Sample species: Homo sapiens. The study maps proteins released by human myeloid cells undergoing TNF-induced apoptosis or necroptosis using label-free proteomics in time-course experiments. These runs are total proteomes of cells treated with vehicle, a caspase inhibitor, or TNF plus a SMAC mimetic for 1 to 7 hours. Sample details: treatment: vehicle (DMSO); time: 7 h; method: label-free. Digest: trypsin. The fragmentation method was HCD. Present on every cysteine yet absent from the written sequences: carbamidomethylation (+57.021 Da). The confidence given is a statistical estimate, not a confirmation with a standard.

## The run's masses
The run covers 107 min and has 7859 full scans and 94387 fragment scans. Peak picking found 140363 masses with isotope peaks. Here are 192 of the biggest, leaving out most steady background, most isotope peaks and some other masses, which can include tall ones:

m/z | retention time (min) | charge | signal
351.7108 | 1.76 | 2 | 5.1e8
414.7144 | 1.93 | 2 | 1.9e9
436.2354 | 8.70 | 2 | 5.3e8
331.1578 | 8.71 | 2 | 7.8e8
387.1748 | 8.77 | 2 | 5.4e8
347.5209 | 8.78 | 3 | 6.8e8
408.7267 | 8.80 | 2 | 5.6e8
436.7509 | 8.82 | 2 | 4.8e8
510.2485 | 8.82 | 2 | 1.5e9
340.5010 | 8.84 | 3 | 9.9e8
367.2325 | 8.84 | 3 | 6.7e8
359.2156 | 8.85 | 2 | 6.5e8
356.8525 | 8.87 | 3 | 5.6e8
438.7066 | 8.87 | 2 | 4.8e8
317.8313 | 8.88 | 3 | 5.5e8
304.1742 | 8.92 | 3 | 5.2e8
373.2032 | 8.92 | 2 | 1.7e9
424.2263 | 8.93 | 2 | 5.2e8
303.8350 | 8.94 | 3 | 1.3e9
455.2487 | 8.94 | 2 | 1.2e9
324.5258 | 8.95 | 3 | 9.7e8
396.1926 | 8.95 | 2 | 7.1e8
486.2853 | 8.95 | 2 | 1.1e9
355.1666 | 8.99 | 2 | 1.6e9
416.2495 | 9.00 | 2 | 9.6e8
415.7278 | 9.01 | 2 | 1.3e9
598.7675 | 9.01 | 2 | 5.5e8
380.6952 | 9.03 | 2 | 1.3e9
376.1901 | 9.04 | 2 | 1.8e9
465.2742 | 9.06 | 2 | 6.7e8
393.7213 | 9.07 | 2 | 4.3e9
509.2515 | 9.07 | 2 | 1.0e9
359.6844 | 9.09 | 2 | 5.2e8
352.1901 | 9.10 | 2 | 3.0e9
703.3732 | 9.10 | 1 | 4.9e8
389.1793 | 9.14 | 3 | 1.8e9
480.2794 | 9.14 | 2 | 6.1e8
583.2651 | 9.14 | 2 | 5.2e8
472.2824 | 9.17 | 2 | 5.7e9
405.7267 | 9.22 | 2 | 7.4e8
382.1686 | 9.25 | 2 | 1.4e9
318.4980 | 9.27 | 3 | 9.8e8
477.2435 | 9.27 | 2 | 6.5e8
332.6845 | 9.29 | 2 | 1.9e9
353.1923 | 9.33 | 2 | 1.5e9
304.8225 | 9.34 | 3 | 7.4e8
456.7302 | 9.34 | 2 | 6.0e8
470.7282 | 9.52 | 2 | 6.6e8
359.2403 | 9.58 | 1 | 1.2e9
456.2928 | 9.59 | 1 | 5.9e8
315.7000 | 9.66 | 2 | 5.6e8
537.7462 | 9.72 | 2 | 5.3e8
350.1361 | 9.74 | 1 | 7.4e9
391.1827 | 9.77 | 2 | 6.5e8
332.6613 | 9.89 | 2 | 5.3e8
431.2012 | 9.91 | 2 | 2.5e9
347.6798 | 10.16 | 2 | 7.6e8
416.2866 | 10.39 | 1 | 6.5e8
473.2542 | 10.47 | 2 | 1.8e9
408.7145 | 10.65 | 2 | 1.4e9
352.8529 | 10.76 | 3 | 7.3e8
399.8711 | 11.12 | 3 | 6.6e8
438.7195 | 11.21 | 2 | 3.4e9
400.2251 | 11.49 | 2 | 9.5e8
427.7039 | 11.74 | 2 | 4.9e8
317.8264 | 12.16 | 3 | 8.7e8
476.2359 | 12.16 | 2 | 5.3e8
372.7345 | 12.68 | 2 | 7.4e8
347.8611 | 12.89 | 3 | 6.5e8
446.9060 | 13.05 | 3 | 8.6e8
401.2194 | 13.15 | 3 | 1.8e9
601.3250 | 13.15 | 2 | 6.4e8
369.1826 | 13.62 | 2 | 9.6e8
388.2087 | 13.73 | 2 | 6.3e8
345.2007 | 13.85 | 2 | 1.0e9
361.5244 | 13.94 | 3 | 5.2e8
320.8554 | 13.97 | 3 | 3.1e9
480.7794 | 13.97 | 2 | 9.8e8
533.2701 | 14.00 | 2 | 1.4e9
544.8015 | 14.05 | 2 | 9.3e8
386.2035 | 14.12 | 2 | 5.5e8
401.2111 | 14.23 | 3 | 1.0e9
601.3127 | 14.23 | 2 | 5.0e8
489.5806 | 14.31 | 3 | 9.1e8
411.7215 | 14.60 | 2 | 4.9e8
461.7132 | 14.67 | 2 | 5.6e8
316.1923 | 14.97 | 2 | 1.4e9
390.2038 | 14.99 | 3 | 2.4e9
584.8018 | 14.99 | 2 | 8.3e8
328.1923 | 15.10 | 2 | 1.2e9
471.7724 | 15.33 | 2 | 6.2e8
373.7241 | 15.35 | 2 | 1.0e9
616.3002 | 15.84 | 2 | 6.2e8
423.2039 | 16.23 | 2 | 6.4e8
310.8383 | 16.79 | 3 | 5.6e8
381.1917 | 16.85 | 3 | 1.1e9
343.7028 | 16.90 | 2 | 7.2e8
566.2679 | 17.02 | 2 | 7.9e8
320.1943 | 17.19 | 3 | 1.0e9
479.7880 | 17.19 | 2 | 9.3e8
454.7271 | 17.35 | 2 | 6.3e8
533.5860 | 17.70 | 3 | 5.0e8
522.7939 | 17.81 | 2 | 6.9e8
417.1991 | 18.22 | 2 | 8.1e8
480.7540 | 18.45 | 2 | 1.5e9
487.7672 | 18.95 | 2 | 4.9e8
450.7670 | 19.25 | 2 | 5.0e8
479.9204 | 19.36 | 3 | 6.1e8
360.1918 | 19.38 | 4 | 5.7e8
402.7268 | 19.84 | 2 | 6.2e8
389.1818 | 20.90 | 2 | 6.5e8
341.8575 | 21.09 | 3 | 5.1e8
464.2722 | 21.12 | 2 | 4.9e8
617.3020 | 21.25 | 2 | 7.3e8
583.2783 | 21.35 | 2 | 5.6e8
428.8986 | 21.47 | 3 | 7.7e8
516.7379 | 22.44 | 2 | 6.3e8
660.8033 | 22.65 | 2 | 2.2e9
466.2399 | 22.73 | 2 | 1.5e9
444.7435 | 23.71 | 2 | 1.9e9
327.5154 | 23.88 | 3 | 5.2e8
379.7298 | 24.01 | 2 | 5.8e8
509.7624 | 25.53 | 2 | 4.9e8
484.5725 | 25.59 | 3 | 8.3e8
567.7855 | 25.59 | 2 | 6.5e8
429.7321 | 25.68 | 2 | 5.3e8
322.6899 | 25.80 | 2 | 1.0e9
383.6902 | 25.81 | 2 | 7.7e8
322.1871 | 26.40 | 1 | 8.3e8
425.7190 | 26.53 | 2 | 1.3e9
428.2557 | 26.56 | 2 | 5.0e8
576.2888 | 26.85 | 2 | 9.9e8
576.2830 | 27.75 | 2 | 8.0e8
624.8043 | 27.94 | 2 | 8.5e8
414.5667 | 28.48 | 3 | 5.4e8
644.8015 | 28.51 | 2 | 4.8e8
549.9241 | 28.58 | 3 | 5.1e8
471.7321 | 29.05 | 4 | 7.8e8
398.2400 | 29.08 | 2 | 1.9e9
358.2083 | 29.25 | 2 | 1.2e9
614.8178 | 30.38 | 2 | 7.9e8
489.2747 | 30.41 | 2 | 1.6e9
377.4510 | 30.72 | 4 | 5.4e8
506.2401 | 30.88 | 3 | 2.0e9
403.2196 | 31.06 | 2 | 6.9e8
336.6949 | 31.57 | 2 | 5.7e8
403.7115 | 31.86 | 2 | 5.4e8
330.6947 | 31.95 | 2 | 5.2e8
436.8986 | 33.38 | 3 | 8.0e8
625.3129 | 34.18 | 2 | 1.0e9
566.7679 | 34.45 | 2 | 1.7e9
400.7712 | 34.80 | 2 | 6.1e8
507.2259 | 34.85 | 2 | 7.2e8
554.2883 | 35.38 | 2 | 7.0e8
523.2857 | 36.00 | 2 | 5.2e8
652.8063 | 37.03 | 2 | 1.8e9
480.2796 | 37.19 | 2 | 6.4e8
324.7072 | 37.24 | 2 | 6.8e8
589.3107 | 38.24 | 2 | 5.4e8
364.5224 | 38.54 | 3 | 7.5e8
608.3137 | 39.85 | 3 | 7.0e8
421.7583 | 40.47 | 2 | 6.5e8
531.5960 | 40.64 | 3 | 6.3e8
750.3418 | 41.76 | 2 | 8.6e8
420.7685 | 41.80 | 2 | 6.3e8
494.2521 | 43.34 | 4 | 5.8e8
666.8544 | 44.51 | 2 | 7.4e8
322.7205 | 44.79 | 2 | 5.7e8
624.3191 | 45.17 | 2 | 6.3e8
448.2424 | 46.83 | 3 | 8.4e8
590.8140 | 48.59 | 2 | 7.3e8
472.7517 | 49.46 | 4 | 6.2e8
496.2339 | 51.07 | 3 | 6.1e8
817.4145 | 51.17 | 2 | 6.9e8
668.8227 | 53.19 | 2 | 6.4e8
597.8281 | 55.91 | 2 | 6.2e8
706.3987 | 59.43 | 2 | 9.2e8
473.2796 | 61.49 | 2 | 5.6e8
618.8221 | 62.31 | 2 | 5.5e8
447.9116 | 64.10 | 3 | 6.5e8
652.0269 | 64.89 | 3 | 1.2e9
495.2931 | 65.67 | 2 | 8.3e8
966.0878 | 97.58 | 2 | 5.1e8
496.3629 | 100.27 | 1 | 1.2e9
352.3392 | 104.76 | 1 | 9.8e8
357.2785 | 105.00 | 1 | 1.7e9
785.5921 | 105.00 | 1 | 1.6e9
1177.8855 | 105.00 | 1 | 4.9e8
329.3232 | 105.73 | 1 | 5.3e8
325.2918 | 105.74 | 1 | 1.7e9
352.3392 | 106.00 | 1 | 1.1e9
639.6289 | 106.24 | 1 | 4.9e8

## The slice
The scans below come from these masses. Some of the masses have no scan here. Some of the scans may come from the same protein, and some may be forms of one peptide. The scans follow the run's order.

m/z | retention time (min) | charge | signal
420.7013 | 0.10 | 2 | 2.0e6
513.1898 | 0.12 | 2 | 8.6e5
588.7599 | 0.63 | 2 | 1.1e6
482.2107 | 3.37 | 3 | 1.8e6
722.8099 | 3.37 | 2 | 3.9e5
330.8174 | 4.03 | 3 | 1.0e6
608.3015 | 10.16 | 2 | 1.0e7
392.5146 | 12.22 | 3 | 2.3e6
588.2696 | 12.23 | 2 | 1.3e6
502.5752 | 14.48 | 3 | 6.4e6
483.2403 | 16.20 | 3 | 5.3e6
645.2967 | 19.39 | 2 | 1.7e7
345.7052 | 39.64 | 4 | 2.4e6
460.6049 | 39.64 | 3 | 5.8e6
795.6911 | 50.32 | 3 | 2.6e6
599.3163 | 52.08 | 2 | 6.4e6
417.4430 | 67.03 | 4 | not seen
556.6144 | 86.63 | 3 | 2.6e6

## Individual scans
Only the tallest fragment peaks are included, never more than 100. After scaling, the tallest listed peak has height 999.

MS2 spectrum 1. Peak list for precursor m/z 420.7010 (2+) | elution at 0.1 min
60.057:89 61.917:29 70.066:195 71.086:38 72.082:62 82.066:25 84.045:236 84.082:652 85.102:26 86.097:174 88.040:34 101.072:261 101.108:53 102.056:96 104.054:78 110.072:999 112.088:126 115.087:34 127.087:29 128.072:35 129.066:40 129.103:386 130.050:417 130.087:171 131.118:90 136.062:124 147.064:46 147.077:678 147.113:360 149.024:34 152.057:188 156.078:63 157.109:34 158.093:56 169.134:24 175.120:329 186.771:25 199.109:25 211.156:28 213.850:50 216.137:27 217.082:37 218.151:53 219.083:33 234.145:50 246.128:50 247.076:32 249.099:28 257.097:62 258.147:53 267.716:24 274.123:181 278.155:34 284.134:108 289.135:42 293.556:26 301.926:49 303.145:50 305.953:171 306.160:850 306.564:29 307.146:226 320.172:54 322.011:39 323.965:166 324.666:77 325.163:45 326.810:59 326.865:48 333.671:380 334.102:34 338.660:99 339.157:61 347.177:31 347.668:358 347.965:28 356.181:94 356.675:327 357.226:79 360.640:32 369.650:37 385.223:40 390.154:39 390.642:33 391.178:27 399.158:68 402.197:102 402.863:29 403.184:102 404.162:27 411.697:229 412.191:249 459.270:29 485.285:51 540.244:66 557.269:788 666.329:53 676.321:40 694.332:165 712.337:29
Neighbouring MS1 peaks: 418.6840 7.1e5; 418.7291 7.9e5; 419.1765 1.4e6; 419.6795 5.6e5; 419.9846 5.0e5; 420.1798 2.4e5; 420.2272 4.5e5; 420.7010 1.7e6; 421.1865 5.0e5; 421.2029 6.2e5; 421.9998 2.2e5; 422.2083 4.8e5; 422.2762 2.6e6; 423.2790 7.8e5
Candidate: RVEGDHQ
Confidence in the match: probable, 85%
Protein: Tropomodulin-3 (TMOD3, Q9NYL9)
Peak annotations:
147.08: y1+
284.13: y2+
399.16: y3+
385.22: b3+
557.27: b5+
694.33: b6+
347.67: b6++
129.07: y1-H2O+
130.05: y1-NH3+
540.24: b5-NH3+
676.32: b6-H2O+
338.66: b6-H2O++
339.16: b6-NH3++
357.23: a3+
666.33: a6+
411.70: precursor-H2O++
412.19: precursor-NH3++
72.08: imm(V)
84.05: imm(E-H2O)
88.04: imm(D)
101.07: imm(Q)
102.06: imm(E)
110.07: imm(H)
112.09: imm(R-NH3)

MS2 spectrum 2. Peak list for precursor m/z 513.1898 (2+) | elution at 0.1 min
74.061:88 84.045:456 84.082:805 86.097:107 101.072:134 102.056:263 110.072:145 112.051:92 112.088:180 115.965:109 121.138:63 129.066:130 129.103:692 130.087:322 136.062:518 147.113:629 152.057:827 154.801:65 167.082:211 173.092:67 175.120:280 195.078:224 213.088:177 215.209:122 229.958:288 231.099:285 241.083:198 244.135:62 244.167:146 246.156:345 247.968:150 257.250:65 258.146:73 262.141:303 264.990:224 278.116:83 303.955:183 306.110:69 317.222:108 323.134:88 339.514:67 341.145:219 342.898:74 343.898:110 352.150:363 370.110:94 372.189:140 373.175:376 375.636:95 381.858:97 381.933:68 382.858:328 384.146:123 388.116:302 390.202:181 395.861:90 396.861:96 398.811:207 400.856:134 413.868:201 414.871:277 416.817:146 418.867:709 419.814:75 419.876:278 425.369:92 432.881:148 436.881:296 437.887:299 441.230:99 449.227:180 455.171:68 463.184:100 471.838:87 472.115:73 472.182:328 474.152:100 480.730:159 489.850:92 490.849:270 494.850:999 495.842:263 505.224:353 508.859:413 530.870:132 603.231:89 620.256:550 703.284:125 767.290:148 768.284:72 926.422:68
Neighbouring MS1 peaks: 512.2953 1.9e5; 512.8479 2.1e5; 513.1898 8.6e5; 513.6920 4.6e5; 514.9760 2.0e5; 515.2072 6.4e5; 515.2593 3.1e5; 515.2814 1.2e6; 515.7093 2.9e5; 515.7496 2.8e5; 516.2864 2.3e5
Candidate: EEM[Oxidation]DDQDK
Confidence in the match: secure, 99%
Protein: Thyroid hormone receptor-associated protein 3 (THRAP3, Q9Y2W1)
Peak annotations:
147.11: y1+
262.14: y2+
390.20: y3+
505.22: y4+
620.26: y5+
767.29: y6+
384.15: y6++
129.10: y1-H2O+
130.09: y1-NH3+
372.19: y3-H2O+
373.18: y3-NH3+
603.23: y5-NH3+
352.15: y6-CH4SO++
375.64: y6-NH3++
241.08: b2-H2O+
388.12: b3-H2O+
102.06: a1+
231.10: a2+
84.05: imm(E-H2O)
84.08: imm(K-NH3)
101.07: imm(Q)

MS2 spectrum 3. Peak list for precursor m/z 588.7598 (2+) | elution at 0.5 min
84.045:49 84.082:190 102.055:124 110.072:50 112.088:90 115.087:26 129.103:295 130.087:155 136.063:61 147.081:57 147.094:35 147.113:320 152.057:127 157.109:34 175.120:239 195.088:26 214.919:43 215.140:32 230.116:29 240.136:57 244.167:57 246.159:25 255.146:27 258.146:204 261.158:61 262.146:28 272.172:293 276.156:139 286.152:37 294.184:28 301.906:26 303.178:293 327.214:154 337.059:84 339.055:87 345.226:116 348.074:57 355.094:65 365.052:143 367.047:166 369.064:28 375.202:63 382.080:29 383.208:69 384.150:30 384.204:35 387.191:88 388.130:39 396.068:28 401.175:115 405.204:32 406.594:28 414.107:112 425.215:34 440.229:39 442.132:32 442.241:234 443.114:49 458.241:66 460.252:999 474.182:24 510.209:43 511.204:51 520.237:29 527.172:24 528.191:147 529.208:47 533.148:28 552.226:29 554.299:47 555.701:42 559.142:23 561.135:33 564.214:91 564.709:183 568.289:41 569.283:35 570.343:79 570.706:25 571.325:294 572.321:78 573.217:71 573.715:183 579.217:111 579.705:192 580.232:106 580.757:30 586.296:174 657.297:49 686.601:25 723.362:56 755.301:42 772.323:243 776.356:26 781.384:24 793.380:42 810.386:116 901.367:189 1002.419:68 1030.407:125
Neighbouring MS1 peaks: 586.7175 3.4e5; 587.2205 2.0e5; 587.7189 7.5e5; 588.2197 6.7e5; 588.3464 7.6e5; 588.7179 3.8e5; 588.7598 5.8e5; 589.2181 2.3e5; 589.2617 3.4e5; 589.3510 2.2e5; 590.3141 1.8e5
Candidate: REDQQDEEK
Confidence in the match: secure, 99%
Protein: Zinc finger CCCH domain-containing protein 13 (ZC3H13, Q5T200)
Peak annotations:
147.11: y1+
276.16: y2+
286.15: b2+
401.18: b3+
657.30: b5+
772.32: b6+
901.37: b7+
1030.41: b8+
129.10: y1-H2O+
130.09: y1-NH3+
258.15: y2-H2O+
387.19: y3-H2O+
384.15: b3-NH3+
755.30: b6-NH3+
1002.42: a8+
84.05: imm(E-H2O)
84.08: imm(K-NH3)
102.06: imm(E)
112.09: imm(R-NH3)

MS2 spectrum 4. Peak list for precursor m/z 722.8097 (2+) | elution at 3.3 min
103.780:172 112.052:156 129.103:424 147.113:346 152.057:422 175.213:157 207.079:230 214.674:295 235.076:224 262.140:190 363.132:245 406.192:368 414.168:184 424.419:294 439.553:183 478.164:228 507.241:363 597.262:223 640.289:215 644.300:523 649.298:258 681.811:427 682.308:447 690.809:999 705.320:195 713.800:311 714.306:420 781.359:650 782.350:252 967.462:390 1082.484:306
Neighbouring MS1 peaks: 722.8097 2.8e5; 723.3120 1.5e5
Candidate: M[Oxidation]SQDSVHHTSGDK
Confidence in the match: secure, 99%
Protein: Src kinase-associated phosphoprotein 2 (SKAP2, O75563)
Peak annotations:
147.11: y1+
262.14: y2+
406.19: y4+
507.24: y5+
644.30: y6+
781.36: y7+
967.46: y9+
1082.48: y10+
649.30: y12++
235.08: b2+
363.13: b3+
478.16: b4+
129.10: y1-H2O+
597.26: y11-NH3++
640.29: y12-H2O++
207.08: a2+
690.81: precursor-CH4SO++
713.80: precursor-H2O++
714.31: precursor-NH3++

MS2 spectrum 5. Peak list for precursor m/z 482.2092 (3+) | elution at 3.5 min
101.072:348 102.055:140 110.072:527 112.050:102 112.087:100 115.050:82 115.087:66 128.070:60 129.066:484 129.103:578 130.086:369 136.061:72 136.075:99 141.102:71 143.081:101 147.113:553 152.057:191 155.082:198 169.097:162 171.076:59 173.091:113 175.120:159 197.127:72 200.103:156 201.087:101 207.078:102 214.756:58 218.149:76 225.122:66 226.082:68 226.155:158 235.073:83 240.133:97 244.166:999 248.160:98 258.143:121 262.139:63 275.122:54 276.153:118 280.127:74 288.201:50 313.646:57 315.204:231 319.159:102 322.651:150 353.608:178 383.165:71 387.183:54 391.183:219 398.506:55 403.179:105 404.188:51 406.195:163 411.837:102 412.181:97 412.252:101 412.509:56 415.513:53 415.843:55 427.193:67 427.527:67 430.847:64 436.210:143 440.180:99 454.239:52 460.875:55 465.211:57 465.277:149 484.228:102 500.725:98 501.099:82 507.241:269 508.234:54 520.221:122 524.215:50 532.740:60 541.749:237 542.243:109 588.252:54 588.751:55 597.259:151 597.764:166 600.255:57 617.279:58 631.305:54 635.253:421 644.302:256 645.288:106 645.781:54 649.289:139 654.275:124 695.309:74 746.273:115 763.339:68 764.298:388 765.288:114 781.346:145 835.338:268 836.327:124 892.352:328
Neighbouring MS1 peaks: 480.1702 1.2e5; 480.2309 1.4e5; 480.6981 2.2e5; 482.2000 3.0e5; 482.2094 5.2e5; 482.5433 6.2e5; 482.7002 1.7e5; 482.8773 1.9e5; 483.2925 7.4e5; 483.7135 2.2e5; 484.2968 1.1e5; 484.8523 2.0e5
Same neutral mass as scan 4, at another charge and at about the same time. The peaks in common include that scan's b2+, y1+, y2+, y4+, y5+, y6+, y7+ and y12++.
Candidate: M[Oxidation]SQDSVHHTSGDK
Confidence in the match: secure, 99%
Protein: Src kinase-associated phosphoprotein 2 (SKAP2, O75563)
Peak annotations:
147.11: y1+
262.14: y2+
319.16: y3+
406.20: y4+
507.24: y5+
644.30: y6+
322.65: y6++
781.35: y7+
391.18: y7++
484.23: y9++
541.75: y10++
404.19: y11+++
649.29: y12++
235.07: b2+
520.22: b9++
129.10: y1-H2O+
130.09: y1-NH3+
313.65: y6-H2O++
763.34: y7-H2O+
532.74: y10-H2O++
597.26: y11-NH3++
171.08: b2-CH4SO+
207.08: a2+
460.88: precursor-CH4SO+++
383.17: internal HTSG
101.07: imm(Q)
110.07: imm(H)
597.76: y11-NH3++ isotope
Another precursor seems to contribute: AGAEDDEEK (2+, m/z 482.20): b2+ 129.07, b3+ 200.10, y2+ 276.15, y5+ 635.25, y6+ 764.30, y8+ 892.35

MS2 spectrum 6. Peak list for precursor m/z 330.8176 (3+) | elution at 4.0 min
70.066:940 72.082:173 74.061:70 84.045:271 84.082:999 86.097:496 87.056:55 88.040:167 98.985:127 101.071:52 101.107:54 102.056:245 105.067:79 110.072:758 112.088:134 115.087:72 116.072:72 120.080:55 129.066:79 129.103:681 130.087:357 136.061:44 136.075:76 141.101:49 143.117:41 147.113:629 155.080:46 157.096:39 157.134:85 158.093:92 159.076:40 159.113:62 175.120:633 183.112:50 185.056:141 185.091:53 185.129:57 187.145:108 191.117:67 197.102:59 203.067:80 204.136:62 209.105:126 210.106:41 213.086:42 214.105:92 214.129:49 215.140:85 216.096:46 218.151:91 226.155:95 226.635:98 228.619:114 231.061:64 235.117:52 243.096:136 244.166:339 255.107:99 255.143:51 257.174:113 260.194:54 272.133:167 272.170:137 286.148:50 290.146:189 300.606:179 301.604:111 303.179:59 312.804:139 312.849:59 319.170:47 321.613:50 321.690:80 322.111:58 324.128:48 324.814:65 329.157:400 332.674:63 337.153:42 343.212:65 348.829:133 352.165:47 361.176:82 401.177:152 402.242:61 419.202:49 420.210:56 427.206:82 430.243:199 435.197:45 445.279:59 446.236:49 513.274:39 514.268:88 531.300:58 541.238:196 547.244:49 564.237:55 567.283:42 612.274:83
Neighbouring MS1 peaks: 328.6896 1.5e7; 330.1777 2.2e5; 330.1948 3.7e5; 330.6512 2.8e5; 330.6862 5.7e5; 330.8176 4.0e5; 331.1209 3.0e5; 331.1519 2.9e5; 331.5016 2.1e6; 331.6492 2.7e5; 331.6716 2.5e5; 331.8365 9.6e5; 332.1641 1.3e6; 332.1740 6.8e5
Candidate: DRYEHDR
Confidence in the match: probable, 90%
Protein: Zinc finger CCCH domain-containing protein 13 (ZC3H13, Q5T200)
Peak annotations:
175.12: y1+
290.15: y2+
427.21: y3+
214.11: y3++
272.13: b2+
435.20: b3+
564.24: b4+
158.09: y1-NH3+
255.11: b2-NH3+
88.04: a1+
324.81: precursor-H2O+++
84.05: imm(E-H2O)
102.06: imm(E)
110.07: imm(H)
112.09: imm(R-NH3)
136.08: imm(Y)

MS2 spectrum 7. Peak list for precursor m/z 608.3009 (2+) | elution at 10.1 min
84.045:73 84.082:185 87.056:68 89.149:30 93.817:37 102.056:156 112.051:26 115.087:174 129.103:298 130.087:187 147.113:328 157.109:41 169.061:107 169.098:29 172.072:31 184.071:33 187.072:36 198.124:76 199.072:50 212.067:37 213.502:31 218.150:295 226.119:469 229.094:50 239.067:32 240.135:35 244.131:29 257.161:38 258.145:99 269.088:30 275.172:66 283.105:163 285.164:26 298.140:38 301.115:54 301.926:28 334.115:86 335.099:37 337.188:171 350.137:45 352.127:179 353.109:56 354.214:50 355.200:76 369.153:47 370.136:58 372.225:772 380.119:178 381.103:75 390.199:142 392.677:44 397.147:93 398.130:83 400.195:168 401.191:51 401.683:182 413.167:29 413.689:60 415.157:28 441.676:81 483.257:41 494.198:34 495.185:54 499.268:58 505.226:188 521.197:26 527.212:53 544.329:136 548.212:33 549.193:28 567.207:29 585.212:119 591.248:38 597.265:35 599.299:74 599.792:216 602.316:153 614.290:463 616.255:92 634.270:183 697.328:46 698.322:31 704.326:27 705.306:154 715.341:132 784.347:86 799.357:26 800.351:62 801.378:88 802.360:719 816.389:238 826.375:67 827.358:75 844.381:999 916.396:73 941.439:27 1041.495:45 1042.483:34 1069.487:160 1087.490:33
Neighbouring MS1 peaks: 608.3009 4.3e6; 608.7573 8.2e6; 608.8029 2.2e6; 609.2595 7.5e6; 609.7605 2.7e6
Candidate: RQDVDTEPQK
Confidence in the match: secure, 99%
Protein: Zinc finger CCCH domain-containing protein 13 (ZC3H13, Q5T200)
Peak annotations:
147.11: y1+
275.17: y2+
372.23: y3+
602.32: y5+
285.16: b2+
400.20: b3+
499.27: b4+
614.29: b5+
715.34: b6+
844.38: b7+
941.44: b8+
1069.49: b9+
129.10: y1-H2O+
130.09: y1-NH3+
257.16: y2-H2O+
258.15: y2-NH3+
354.21: y3-H2O+
355.20: y3-NH3+
483.26: y4-H2O+
1041.50: y9-H2O+
597.27: b5-NH3+
697.33: b6-H2O+
826.38: b7-H2O+
827.36: b7-NH3+
413.69: b7-H2O++
816.39: a7+
599.30: precursor-H2O++
599.79: precursor-NH3++
84.05: imm(E-H2O)
84.08: imm(K-NH3)
102.06: imm(E)

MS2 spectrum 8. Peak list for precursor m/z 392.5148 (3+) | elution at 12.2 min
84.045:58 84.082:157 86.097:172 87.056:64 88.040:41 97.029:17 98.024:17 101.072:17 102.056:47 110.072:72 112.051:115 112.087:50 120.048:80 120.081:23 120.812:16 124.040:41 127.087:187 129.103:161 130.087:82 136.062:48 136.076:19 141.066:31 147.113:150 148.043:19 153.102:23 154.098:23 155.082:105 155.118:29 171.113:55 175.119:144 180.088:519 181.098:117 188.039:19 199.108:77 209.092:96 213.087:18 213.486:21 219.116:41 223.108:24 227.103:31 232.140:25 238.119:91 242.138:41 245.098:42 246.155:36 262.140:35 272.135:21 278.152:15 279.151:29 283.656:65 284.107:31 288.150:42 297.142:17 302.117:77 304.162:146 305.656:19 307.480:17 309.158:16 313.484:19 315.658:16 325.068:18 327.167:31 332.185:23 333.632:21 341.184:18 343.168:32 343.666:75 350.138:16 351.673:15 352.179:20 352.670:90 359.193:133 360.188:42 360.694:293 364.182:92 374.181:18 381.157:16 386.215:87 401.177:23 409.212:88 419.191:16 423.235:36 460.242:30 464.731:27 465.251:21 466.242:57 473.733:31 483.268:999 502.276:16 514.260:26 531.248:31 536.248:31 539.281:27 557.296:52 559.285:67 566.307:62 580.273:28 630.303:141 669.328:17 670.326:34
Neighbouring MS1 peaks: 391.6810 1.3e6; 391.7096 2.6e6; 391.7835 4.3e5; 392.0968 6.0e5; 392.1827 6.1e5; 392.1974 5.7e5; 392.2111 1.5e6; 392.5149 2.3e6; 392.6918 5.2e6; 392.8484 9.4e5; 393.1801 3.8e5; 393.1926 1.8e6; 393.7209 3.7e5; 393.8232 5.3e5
Candidate: NDELERDER
Confidence in the match: probable, 90%
Protein: Zinc finger CCCH domain-containing protein 13 (ZC3H13, Q5T200)
Peak annotations:
175.12: y1+
304.16: y2+
419.19: y3+
288.15: y4++
352.67: y5++
409.21: y6++
473.73: y7++
531.25: y8++
401.18: y3-H2O+
343.67: y5-H2O++
464.73: y7-H2O++
87.06: a1+
84.05: imm(E-H2O)
86.10: imm(L/I)
88.04: imm(D)
102.06: imm(E)
112.09: imm(R-NH3)

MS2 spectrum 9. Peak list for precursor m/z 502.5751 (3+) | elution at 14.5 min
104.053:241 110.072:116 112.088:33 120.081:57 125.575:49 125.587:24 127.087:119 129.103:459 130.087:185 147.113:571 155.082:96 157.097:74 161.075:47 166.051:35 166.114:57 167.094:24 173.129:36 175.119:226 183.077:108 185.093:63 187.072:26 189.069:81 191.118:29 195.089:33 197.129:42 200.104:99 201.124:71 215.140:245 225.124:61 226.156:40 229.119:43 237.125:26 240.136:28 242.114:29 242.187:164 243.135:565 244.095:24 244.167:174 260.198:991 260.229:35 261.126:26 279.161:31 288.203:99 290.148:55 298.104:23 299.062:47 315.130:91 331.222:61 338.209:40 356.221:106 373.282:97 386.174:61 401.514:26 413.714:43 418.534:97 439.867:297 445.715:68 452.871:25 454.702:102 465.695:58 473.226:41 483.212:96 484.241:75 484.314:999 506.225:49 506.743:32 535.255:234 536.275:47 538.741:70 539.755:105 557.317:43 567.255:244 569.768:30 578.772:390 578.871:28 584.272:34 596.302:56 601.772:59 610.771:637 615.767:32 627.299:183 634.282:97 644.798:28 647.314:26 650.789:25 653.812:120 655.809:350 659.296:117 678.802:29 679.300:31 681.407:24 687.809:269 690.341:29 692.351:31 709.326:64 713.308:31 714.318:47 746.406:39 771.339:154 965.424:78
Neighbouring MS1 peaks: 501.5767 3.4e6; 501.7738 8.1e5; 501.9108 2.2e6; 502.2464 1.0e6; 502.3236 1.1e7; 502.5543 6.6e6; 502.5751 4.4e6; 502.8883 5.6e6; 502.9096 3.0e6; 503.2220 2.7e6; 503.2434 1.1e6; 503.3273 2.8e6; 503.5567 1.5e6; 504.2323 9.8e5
Candidate: AQDIIGHHQSEDR
Confidence in the match: secure, 99%
Protein: Zinc finger CCCH domain-containing protein 13 (ZC3H13, Q5T200)
Peak annotations:
175.12: y1+
290.15: y2+
506.23: y4+
634.28: y5+
771.34: y6+
386.17: y6++
454.70: y7++
965.42: y8+
483.21: y8++
539.76: y9++
596.30: y10++
653.81: y11++
200.10: b2+
315.13: b3+
644.80: y11-H2O++
709.33: y12-NH3++
183.08: b2-NH3+
298.10: b3-NH3+
535.26: b10-H2O++
110.07: imm(H)
112.09: imm(R-NH3)

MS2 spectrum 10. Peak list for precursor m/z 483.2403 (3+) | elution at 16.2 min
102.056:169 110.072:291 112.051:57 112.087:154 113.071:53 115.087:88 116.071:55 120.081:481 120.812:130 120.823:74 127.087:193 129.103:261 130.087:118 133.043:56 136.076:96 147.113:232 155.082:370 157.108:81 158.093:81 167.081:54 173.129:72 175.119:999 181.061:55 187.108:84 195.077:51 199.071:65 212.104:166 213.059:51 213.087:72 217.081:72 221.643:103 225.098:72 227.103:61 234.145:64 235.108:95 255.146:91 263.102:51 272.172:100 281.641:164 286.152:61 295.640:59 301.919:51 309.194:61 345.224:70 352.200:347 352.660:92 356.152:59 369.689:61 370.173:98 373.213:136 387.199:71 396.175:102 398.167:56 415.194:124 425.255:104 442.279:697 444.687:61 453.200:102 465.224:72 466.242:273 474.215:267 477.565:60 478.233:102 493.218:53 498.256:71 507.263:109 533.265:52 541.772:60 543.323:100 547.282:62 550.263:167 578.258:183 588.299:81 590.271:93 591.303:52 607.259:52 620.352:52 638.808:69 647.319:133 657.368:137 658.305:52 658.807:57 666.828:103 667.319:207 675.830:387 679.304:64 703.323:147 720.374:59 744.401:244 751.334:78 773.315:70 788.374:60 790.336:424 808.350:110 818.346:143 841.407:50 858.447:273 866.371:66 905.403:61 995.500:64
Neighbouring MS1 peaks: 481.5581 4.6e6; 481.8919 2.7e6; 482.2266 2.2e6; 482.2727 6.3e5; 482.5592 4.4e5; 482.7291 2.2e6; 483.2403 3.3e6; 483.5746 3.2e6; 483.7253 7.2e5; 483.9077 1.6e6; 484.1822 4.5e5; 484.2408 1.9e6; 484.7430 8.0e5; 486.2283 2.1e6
Candidate: PGPNSHNSNTPGIR
Confidence in the match: secure, 99%
Protein: Tyrosine-protein kinase HCK (HCK, P08631)
Peak annotations:
175.12: y1+
345.22: y3+
442.28: y4+
221.64: y4++
543.32: y5+
657.37: y6+
744.40: y7+
858.45: y8+
995.50: y9+
498.26: y9++
541.77: y10++
647.32: y12++
675.83: y13++
155.08: b2+
590.27: b6+
295.64: b6++
352.66: b7++
396.18: b8++
453.20: b9++
157.11: y1-H2O+
158.09: y1-NH3+
425.26: y4-NH3+
533.27: y10-NH3++
638.81: y12-NH3++
666.83: y13-H2O++
667.32: y13-NH3++
444.69: b9-NH3++
127.09: a2+
477.57: precursor-NH3+++
212.10: internal PN
225.10: internal SH
370.17: internal NTPG
110.07: imm(H)
112.09: imm(R-NH3)

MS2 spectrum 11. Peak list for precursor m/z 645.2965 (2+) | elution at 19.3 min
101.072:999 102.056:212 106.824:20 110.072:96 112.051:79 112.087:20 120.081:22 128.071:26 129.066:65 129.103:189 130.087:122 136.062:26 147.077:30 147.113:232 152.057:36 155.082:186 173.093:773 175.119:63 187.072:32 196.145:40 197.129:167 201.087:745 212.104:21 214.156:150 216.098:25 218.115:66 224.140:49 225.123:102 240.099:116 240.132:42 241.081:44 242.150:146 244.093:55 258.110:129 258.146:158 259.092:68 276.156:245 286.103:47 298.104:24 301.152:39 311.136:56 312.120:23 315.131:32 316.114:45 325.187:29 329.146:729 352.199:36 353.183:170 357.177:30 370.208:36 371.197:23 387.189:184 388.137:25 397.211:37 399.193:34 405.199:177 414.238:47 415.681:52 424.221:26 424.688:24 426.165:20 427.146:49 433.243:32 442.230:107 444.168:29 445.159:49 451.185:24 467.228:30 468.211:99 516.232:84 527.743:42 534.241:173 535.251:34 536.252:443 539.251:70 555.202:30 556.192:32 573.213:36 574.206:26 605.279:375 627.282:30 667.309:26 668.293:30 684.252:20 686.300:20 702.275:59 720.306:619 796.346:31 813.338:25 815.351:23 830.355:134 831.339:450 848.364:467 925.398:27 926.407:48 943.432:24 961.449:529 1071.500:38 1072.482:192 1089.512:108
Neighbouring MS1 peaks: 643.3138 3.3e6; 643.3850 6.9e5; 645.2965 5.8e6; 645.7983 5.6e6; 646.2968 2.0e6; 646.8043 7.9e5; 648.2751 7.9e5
Candidate: AEQLQDAEEEK
Confidence in the match: secure, 99%
Protein: Thioredoxin-related transmembrane protein 4 (TMX4, Q9H1E5)
Peak annotations:
147.11: y1+
276.16: y2+
405.20: y3+
534.24: y4+
605.28: y5+
720.31: y6+
848.36: y7+
424.69: y7++
961.45: y8+
1089.51: y9+
201.09: b2+
329.15: b3+
442.23: b4+
129.10: y1-H2O+
130.09: y1-NH3+
258.15: y2-H2O+
387.19: y3-H2O+
516.23: y4-H2O+
830.36: y7-H2O+
831.34: y7-NH3+
415.68: y7-H2O++
943.43: y8-H2O+
1071.50: y9-H2O+
1072.48: y9-NH3+
536.25: y9-H2O++
311.14: b3-H2O+
312.12: b3-NH3+
424.22: b4-H2O+
667.31: b6-H2O+
668.29: b6-NH3+
173.09: a2+
301.15: a3+
414.24: a4+
187.07: internal DA
214.16: internal QL-CO
216.10: internal QD-CO
240.10: internal EQ-H2O
241.08: internal EE-H2O
242.15: internal QL
244.09: internal QD
258.11: internal EQ
259.09: internal EE
298.10: internal DAE-H2O
315.13: internal QDA
316.11: internal DAE
357.18: internal LQD
370.21: internal QLQ
388.14: internal EEE
445.16: internal DAEE
101.07: imm(Q)
102.06: imm(E)

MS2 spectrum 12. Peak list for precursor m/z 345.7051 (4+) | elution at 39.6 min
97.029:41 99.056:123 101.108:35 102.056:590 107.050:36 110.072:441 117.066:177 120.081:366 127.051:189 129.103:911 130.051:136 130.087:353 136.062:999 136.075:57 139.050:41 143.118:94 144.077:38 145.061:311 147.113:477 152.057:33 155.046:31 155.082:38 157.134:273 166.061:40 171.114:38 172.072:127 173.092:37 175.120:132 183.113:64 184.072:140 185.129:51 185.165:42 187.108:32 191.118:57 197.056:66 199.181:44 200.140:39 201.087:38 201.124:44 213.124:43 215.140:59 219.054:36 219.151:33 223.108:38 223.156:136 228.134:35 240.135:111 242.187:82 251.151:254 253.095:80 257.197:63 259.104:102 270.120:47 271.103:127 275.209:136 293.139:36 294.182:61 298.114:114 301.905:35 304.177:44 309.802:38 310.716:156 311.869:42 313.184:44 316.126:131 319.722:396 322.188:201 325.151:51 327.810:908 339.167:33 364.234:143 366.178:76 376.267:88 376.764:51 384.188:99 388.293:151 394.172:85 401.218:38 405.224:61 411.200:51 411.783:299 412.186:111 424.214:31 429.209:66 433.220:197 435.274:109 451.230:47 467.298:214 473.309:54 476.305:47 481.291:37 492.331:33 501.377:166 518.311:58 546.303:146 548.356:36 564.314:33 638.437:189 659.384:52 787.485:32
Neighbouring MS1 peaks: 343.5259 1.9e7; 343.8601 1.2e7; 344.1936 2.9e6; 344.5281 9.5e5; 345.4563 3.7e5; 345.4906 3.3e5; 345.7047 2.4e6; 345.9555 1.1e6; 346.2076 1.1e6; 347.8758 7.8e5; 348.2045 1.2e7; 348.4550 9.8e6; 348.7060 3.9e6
Candidate: GSGNLEAIHIIKK
Confidence in the match: secure, 99%
Protein: T-complex protein 1 subunit beta (CCT2, P78371)
Peak annotations:
147.11: y1+
275.21: y2+
388.29: y3+
501.38: y4+
638.44: y5+
319.72: y5++
376.27: y6++
411.78: y7++
476.31: y8++
145.06: b2+
316.13: b4+
429.21: b5+
129.10: y1-H2O+
130.09: y1-NH3+
257.20: y2-H2O+
467.30: y8-H2O++
127.05: b2-H2O+
184.07: b3-H2O+
298.11: b4-H2O+
411.20: b5-H2O+
412.19: b5-NH3+
117.07: a2+
401.22: a5+
259.10: internal SGN
322.19: internal AIH
364.23: internal IHI
435.27: internal AIHI
451.23: internal EAIH
492.33: internal HIIK
101.11: imm(K)
102.06: imm(E)
110.07: imm(H)

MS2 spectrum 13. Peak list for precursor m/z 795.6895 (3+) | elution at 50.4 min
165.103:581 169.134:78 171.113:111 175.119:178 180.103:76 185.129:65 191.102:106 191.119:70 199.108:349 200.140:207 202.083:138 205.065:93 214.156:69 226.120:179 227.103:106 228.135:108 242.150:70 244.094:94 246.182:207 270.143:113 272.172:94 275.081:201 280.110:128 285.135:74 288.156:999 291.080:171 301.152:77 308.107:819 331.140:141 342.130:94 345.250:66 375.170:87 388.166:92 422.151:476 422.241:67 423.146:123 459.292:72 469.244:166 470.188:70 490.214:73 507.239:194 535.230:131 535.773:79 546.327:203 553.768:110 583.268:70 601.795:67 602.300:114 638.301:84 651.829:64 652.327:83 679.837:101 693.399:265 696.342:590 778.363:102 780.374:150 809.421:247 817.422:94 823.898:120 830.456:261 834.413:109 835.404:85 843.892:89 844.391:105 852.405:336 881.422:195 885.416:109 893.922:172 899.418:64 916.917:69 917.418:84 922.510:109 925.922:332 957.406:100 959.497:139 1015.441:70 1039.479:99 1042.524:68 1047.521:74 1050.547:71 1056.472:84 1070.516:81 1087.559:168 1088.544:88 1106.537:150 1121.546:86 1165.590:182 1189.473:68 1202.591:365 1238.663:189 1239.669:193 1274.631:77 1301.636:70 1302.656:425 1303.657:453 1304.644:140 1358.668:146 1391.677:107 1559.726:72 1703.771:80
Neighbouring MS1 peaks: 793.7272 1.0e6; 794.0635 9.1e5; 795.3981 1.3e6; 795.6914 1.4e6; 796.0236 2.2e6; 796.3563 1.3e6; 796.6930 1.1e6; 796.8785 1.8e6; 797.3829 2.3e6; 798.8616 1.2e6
Candidate: FCNIM[Oxidation]GSSNGVDQEHFSNVVK
Confidence in the match: secure, 99%
Protein: Tropomodulin-3 (TMOD3, Q9NYL9)
Peak annotations:
246.18: y2+
345.25: y3+
459.29: y4+
546.33: y5+
693.40: y6+
830.46: y7+
959.50: y8+
1087.56: y9+
1202.59: y10+
601.80: y10++
1301.64: y11+
1358.67: y12+
679.84: y12++
1559.73: y14+
780.37: y14++
823.90: y15++
1703.77: y16+
852.41: y16++
925.92: y17++
1039.48: y19++
308.11: b2+
422.15: b3+
535.23: b4+
1070.52: y9-NH3+
535.77: y9-NH3++
843.89: y16-NH3++
893.92: y17-CH4SO++
916.92: y17-H2O++
917.42: y17-NH3++
280.11: a2+
507.24: a4+
301.15: internal SNV
375.17: internal NIM[Oxidation]
388.17: internal CNI
844.39: y16-NH3++ isotope

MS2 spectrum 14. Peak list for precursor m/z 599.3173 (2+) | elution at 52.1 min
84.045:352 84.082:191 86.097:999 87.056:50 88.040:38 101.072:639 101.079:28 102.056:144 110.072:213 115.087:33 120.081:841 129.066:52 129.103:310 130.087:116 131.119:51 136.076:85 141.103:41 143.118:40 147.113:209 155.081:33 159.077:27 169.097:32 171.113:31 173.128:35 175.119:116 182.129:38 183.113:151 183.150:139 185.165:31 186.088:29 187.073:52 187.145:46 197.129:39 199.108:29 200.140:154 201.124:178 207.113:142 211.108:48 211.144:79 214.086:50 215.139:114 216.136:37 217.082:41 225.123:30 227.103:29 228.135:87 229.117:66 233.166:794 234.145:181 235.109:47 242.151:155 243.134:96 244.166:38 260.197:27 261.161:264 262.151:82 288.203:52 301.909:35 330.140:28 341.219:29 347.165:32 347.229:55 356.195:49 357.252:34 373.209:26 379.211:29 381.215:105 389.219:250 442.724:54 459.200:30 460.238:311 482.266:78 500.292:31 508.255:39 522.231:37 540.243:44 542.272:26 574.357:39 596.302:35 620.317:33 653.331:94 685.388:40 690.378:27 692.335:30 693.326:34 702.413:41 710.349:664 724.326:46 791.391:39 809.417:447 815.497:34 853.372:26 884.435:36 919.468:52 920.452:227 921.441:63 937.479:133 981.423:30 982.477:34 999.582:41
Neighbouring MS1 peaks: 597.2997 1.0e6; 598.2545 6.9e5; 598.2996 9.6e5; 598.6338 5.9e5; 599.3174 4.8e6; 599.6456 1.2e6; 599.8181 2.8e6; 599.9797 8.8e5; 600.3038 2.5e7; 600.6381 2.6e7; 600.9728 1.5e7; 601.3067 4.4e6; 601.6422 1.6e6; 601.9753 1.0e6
Candidate: FLQVGGNTFSK
Confidence in the match: secure, 99%
Protein: Tyrosine-protein kinase HCK (HCK, P08631)
Peak annotations:
147.11: y1+
234.15: y2+
381.22: y3+
482.27: y4+
596.30: y5+
653.33: y6+
710.35: y7+
809.42: y8+
937.48: y9+
261.16: b2+
389.22: b3+
129.10: y1-H2O+
130.09: y1-NH3+
216.14: y2-H2O+
692.34: y7-H2O+
693.33: y7-NH3+
347.17: y7-NH3++
919.47: y9-H2O+
920.45: y9-NH3+
460.24: y9-H2O++
233.17: a2+
200.14: internal QV-CO
207.11: internal FS-CO
228.14: internal QV
235.11: internal FS
242.15: internal LQ
330.14: internal GGNT
341.22: internal LQV
84.05: imm(Q-NH3)
84.08: imm(K-NH3)
86.10: imm(L/I)
87.06: imm(N)
101.07: imm(Q)
120.08: imm(F)
Another precursor seems to contribute: LGHAETDEQLQNIISK (3+, m/z 599.31): b2+ 171.11, y3+ 347.23, b4+ 379.21, b5+ 508.26, y5+ 574.36, y6+ 702.41, b7+ 724.33, y7+ 815.50, b8+ 853.37

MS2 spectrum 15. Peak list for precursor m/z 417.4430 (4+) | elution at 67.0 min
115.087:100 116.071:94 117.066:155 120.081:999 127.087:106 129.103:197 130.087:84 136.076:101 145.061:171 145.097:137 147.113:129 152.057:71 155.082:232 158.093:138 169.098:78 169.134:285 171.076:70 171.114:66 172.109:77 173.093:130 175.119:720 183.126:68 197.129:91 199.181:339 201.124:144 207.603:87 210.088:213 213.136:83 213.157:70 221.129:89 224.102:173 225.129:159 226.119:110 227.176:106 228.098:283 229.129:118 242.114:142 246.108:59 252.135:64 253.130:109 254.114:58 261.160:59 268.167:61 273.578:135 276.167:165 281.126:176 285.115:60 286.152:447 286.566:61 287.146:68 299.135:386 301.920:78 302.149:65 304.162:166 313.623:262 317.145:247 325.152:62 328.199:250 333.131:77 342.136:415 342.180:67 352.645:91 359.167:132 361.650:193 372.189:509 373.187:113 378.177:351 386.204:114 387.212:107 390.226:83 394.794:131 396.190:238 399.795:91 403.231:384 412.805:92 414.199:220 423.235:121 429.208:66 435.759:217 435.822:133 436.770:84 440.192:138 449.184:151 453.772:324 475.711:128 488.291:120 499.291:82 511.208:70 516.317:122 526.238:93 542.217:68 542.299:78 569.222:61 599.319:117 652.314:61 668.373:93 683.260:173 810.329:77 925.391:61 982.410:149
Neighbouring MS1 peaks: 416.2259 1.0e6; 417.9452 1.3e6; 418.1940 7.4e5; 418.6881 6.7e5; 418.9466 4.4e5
Candidate: unassigned

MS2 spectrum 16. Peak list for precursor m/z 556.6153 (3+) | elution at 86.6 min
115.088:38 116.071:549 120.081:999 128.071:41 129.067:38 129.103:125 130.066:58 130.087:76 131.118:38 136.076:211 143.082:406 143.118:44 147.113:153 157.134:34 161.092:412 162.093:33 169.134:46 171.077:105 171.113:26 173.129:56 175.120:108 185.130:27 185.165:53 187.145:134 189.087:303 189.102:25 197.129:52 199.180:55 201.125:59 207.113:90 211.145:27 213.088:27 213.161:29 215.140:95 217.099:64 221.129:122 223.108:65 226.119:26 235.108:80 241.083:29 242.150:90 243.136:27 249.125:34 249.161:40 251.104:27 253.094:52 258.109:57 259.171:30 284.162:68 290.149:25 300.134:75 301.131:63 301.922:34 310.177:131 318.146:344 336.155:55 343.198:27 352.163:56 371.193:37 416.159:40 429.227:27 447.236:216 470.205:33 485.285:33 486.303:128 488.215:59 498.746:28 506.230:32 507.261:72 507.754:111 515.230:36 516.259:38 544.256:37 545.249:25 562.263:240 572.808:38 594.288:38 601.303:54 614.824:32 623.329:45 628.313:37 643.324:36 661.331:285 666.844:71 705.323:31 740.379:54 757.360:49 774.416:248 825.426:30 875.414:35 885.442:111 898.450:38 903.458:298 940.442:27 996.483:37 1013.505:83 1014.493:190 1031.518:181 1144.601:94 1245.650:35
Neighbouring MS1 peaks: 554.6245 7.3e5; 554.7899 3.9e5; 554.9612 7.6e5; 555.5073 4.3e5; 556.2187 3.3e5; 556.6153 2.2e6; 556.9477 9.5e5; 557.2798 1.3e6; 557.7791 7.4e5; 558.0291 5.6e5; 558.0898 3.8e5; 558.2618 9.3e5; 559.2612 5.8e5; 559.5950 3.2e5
Candidate: STFSTLQELVDHYK
Confidence in the match: secure, 99%
Protein: Tyrosine-protein kinase HCK (HCK, P08631)
Peak annotations:
147.11: y1+
310.18: y2+
447.24: y3+
562.26: y4+
661.33: y5+
774.42: y6+
903.46: y7+
1031.52: y8+
516.26: y8++
1144.60: y9+
572.81: y9++
1245.65: y10+
623.33: y10++
666.84: y11++
740.38: y12++
189.09: b2+
336.16: b3+
129.10: y1-H2O+
130.09: y1-NH3+
429.23: y3-H2O+
544.26: y4-H2O+
643.32: y5-H2O+
885.44: y7-H2O+
1013.51: y8-H2O+
1014.49: y8-NH3+
507.26: y8-H2O++
507.75: y8-NH3++
171.08: b2-H2O+
318.15: b3-H2O+
506.23: b5-H2O+
161.09: a2+
185.17: internal LV-CO
187.15: internal TL-CO
197.13: internal TL-H2O
207.11: internal FS-CO
213.16: internal LV
215.14: internal TL
217.10: internal FS-H2O
221.13: internal TF-CO
235.11: internal FS
242.15: internal LQ
243.14: internal EL
249.13: internal TF
253.09: internal DH
258.11: internal QE
301.13: internal HY
343.20: internal TLQ
352.16: internal VDH
371.19: internal LQE
416.16: internal DHY
515.23: internal VDHY
120.08: imm(F)
136.08: imm(Y)

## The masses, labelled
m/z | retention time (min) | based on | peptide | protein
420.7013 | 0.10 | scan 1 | RVEGDHQ | TMOD3
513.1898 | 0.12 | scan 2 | EEM[Oxidation]DDQDK | THRAP3
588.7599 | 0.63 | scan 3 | REDQQDEEK | ZC3H13
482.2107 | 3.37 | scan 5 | M[Oxidation]SQDSVHHTSGDK | SKAP2
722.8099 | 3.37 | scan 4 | M[Oxidation]SQDSVHHTSGDK | SKAP2
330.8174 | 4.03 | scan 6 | DRYEHDR | ZC3H13
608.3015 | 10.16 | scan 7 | RQDVDTEPQK | ZC3H13
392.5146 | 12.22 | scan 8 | NDELERDER | ZC3H13
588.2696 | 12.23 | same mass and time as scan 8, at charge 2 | NDELERDER | ZC3H13
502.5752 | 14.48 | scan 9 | AQDIIGHHQSEDR | ZC3H13
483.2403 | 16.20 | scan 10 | PGPNSHNSNTPGIR | HCK
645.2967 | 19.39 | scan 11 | AEQLQDAEEEK | TMX4
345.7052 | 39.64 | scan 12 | GSGNLEAIHIIKK | CCT2
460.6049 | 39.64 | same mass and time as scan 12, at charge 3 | GSGNLEAIHIIKK | CCT2
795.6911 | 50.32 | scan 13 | FCNIM[Oxidation]GSSNGVDQEHFSNVVK | TMOD3
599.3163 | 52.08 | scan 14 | FLQVGGNTFSK | HCK
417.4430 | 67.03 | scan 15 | not assigned | -
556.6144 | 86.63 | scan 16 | STFSTLQELVDHYK | HCK

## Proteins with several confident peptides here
- Scans 1 and 13: 2 peptides of Tropomodulin-3 (TMOD3, Q9NYL9). These scans cover residues 149-169 and 346-352 of its 352 residues.
- Scans 3, 6, 7, 8 and 9: 5 peptides of Zinc finger CCCH domain-containing protein 13 (ZC3H13, Q5T200). These scans cover residues 93-102, 651-659, 934-946, 1303-1309 and 1480-1488 of its 1668 residues.
- Scans 10, 14 and 16: 3 peptides of Tyrosine-protein kinase HCK (HCK, P08631). These scans cover residues 29-39, 61-74 and 214-227 of its 526 residues.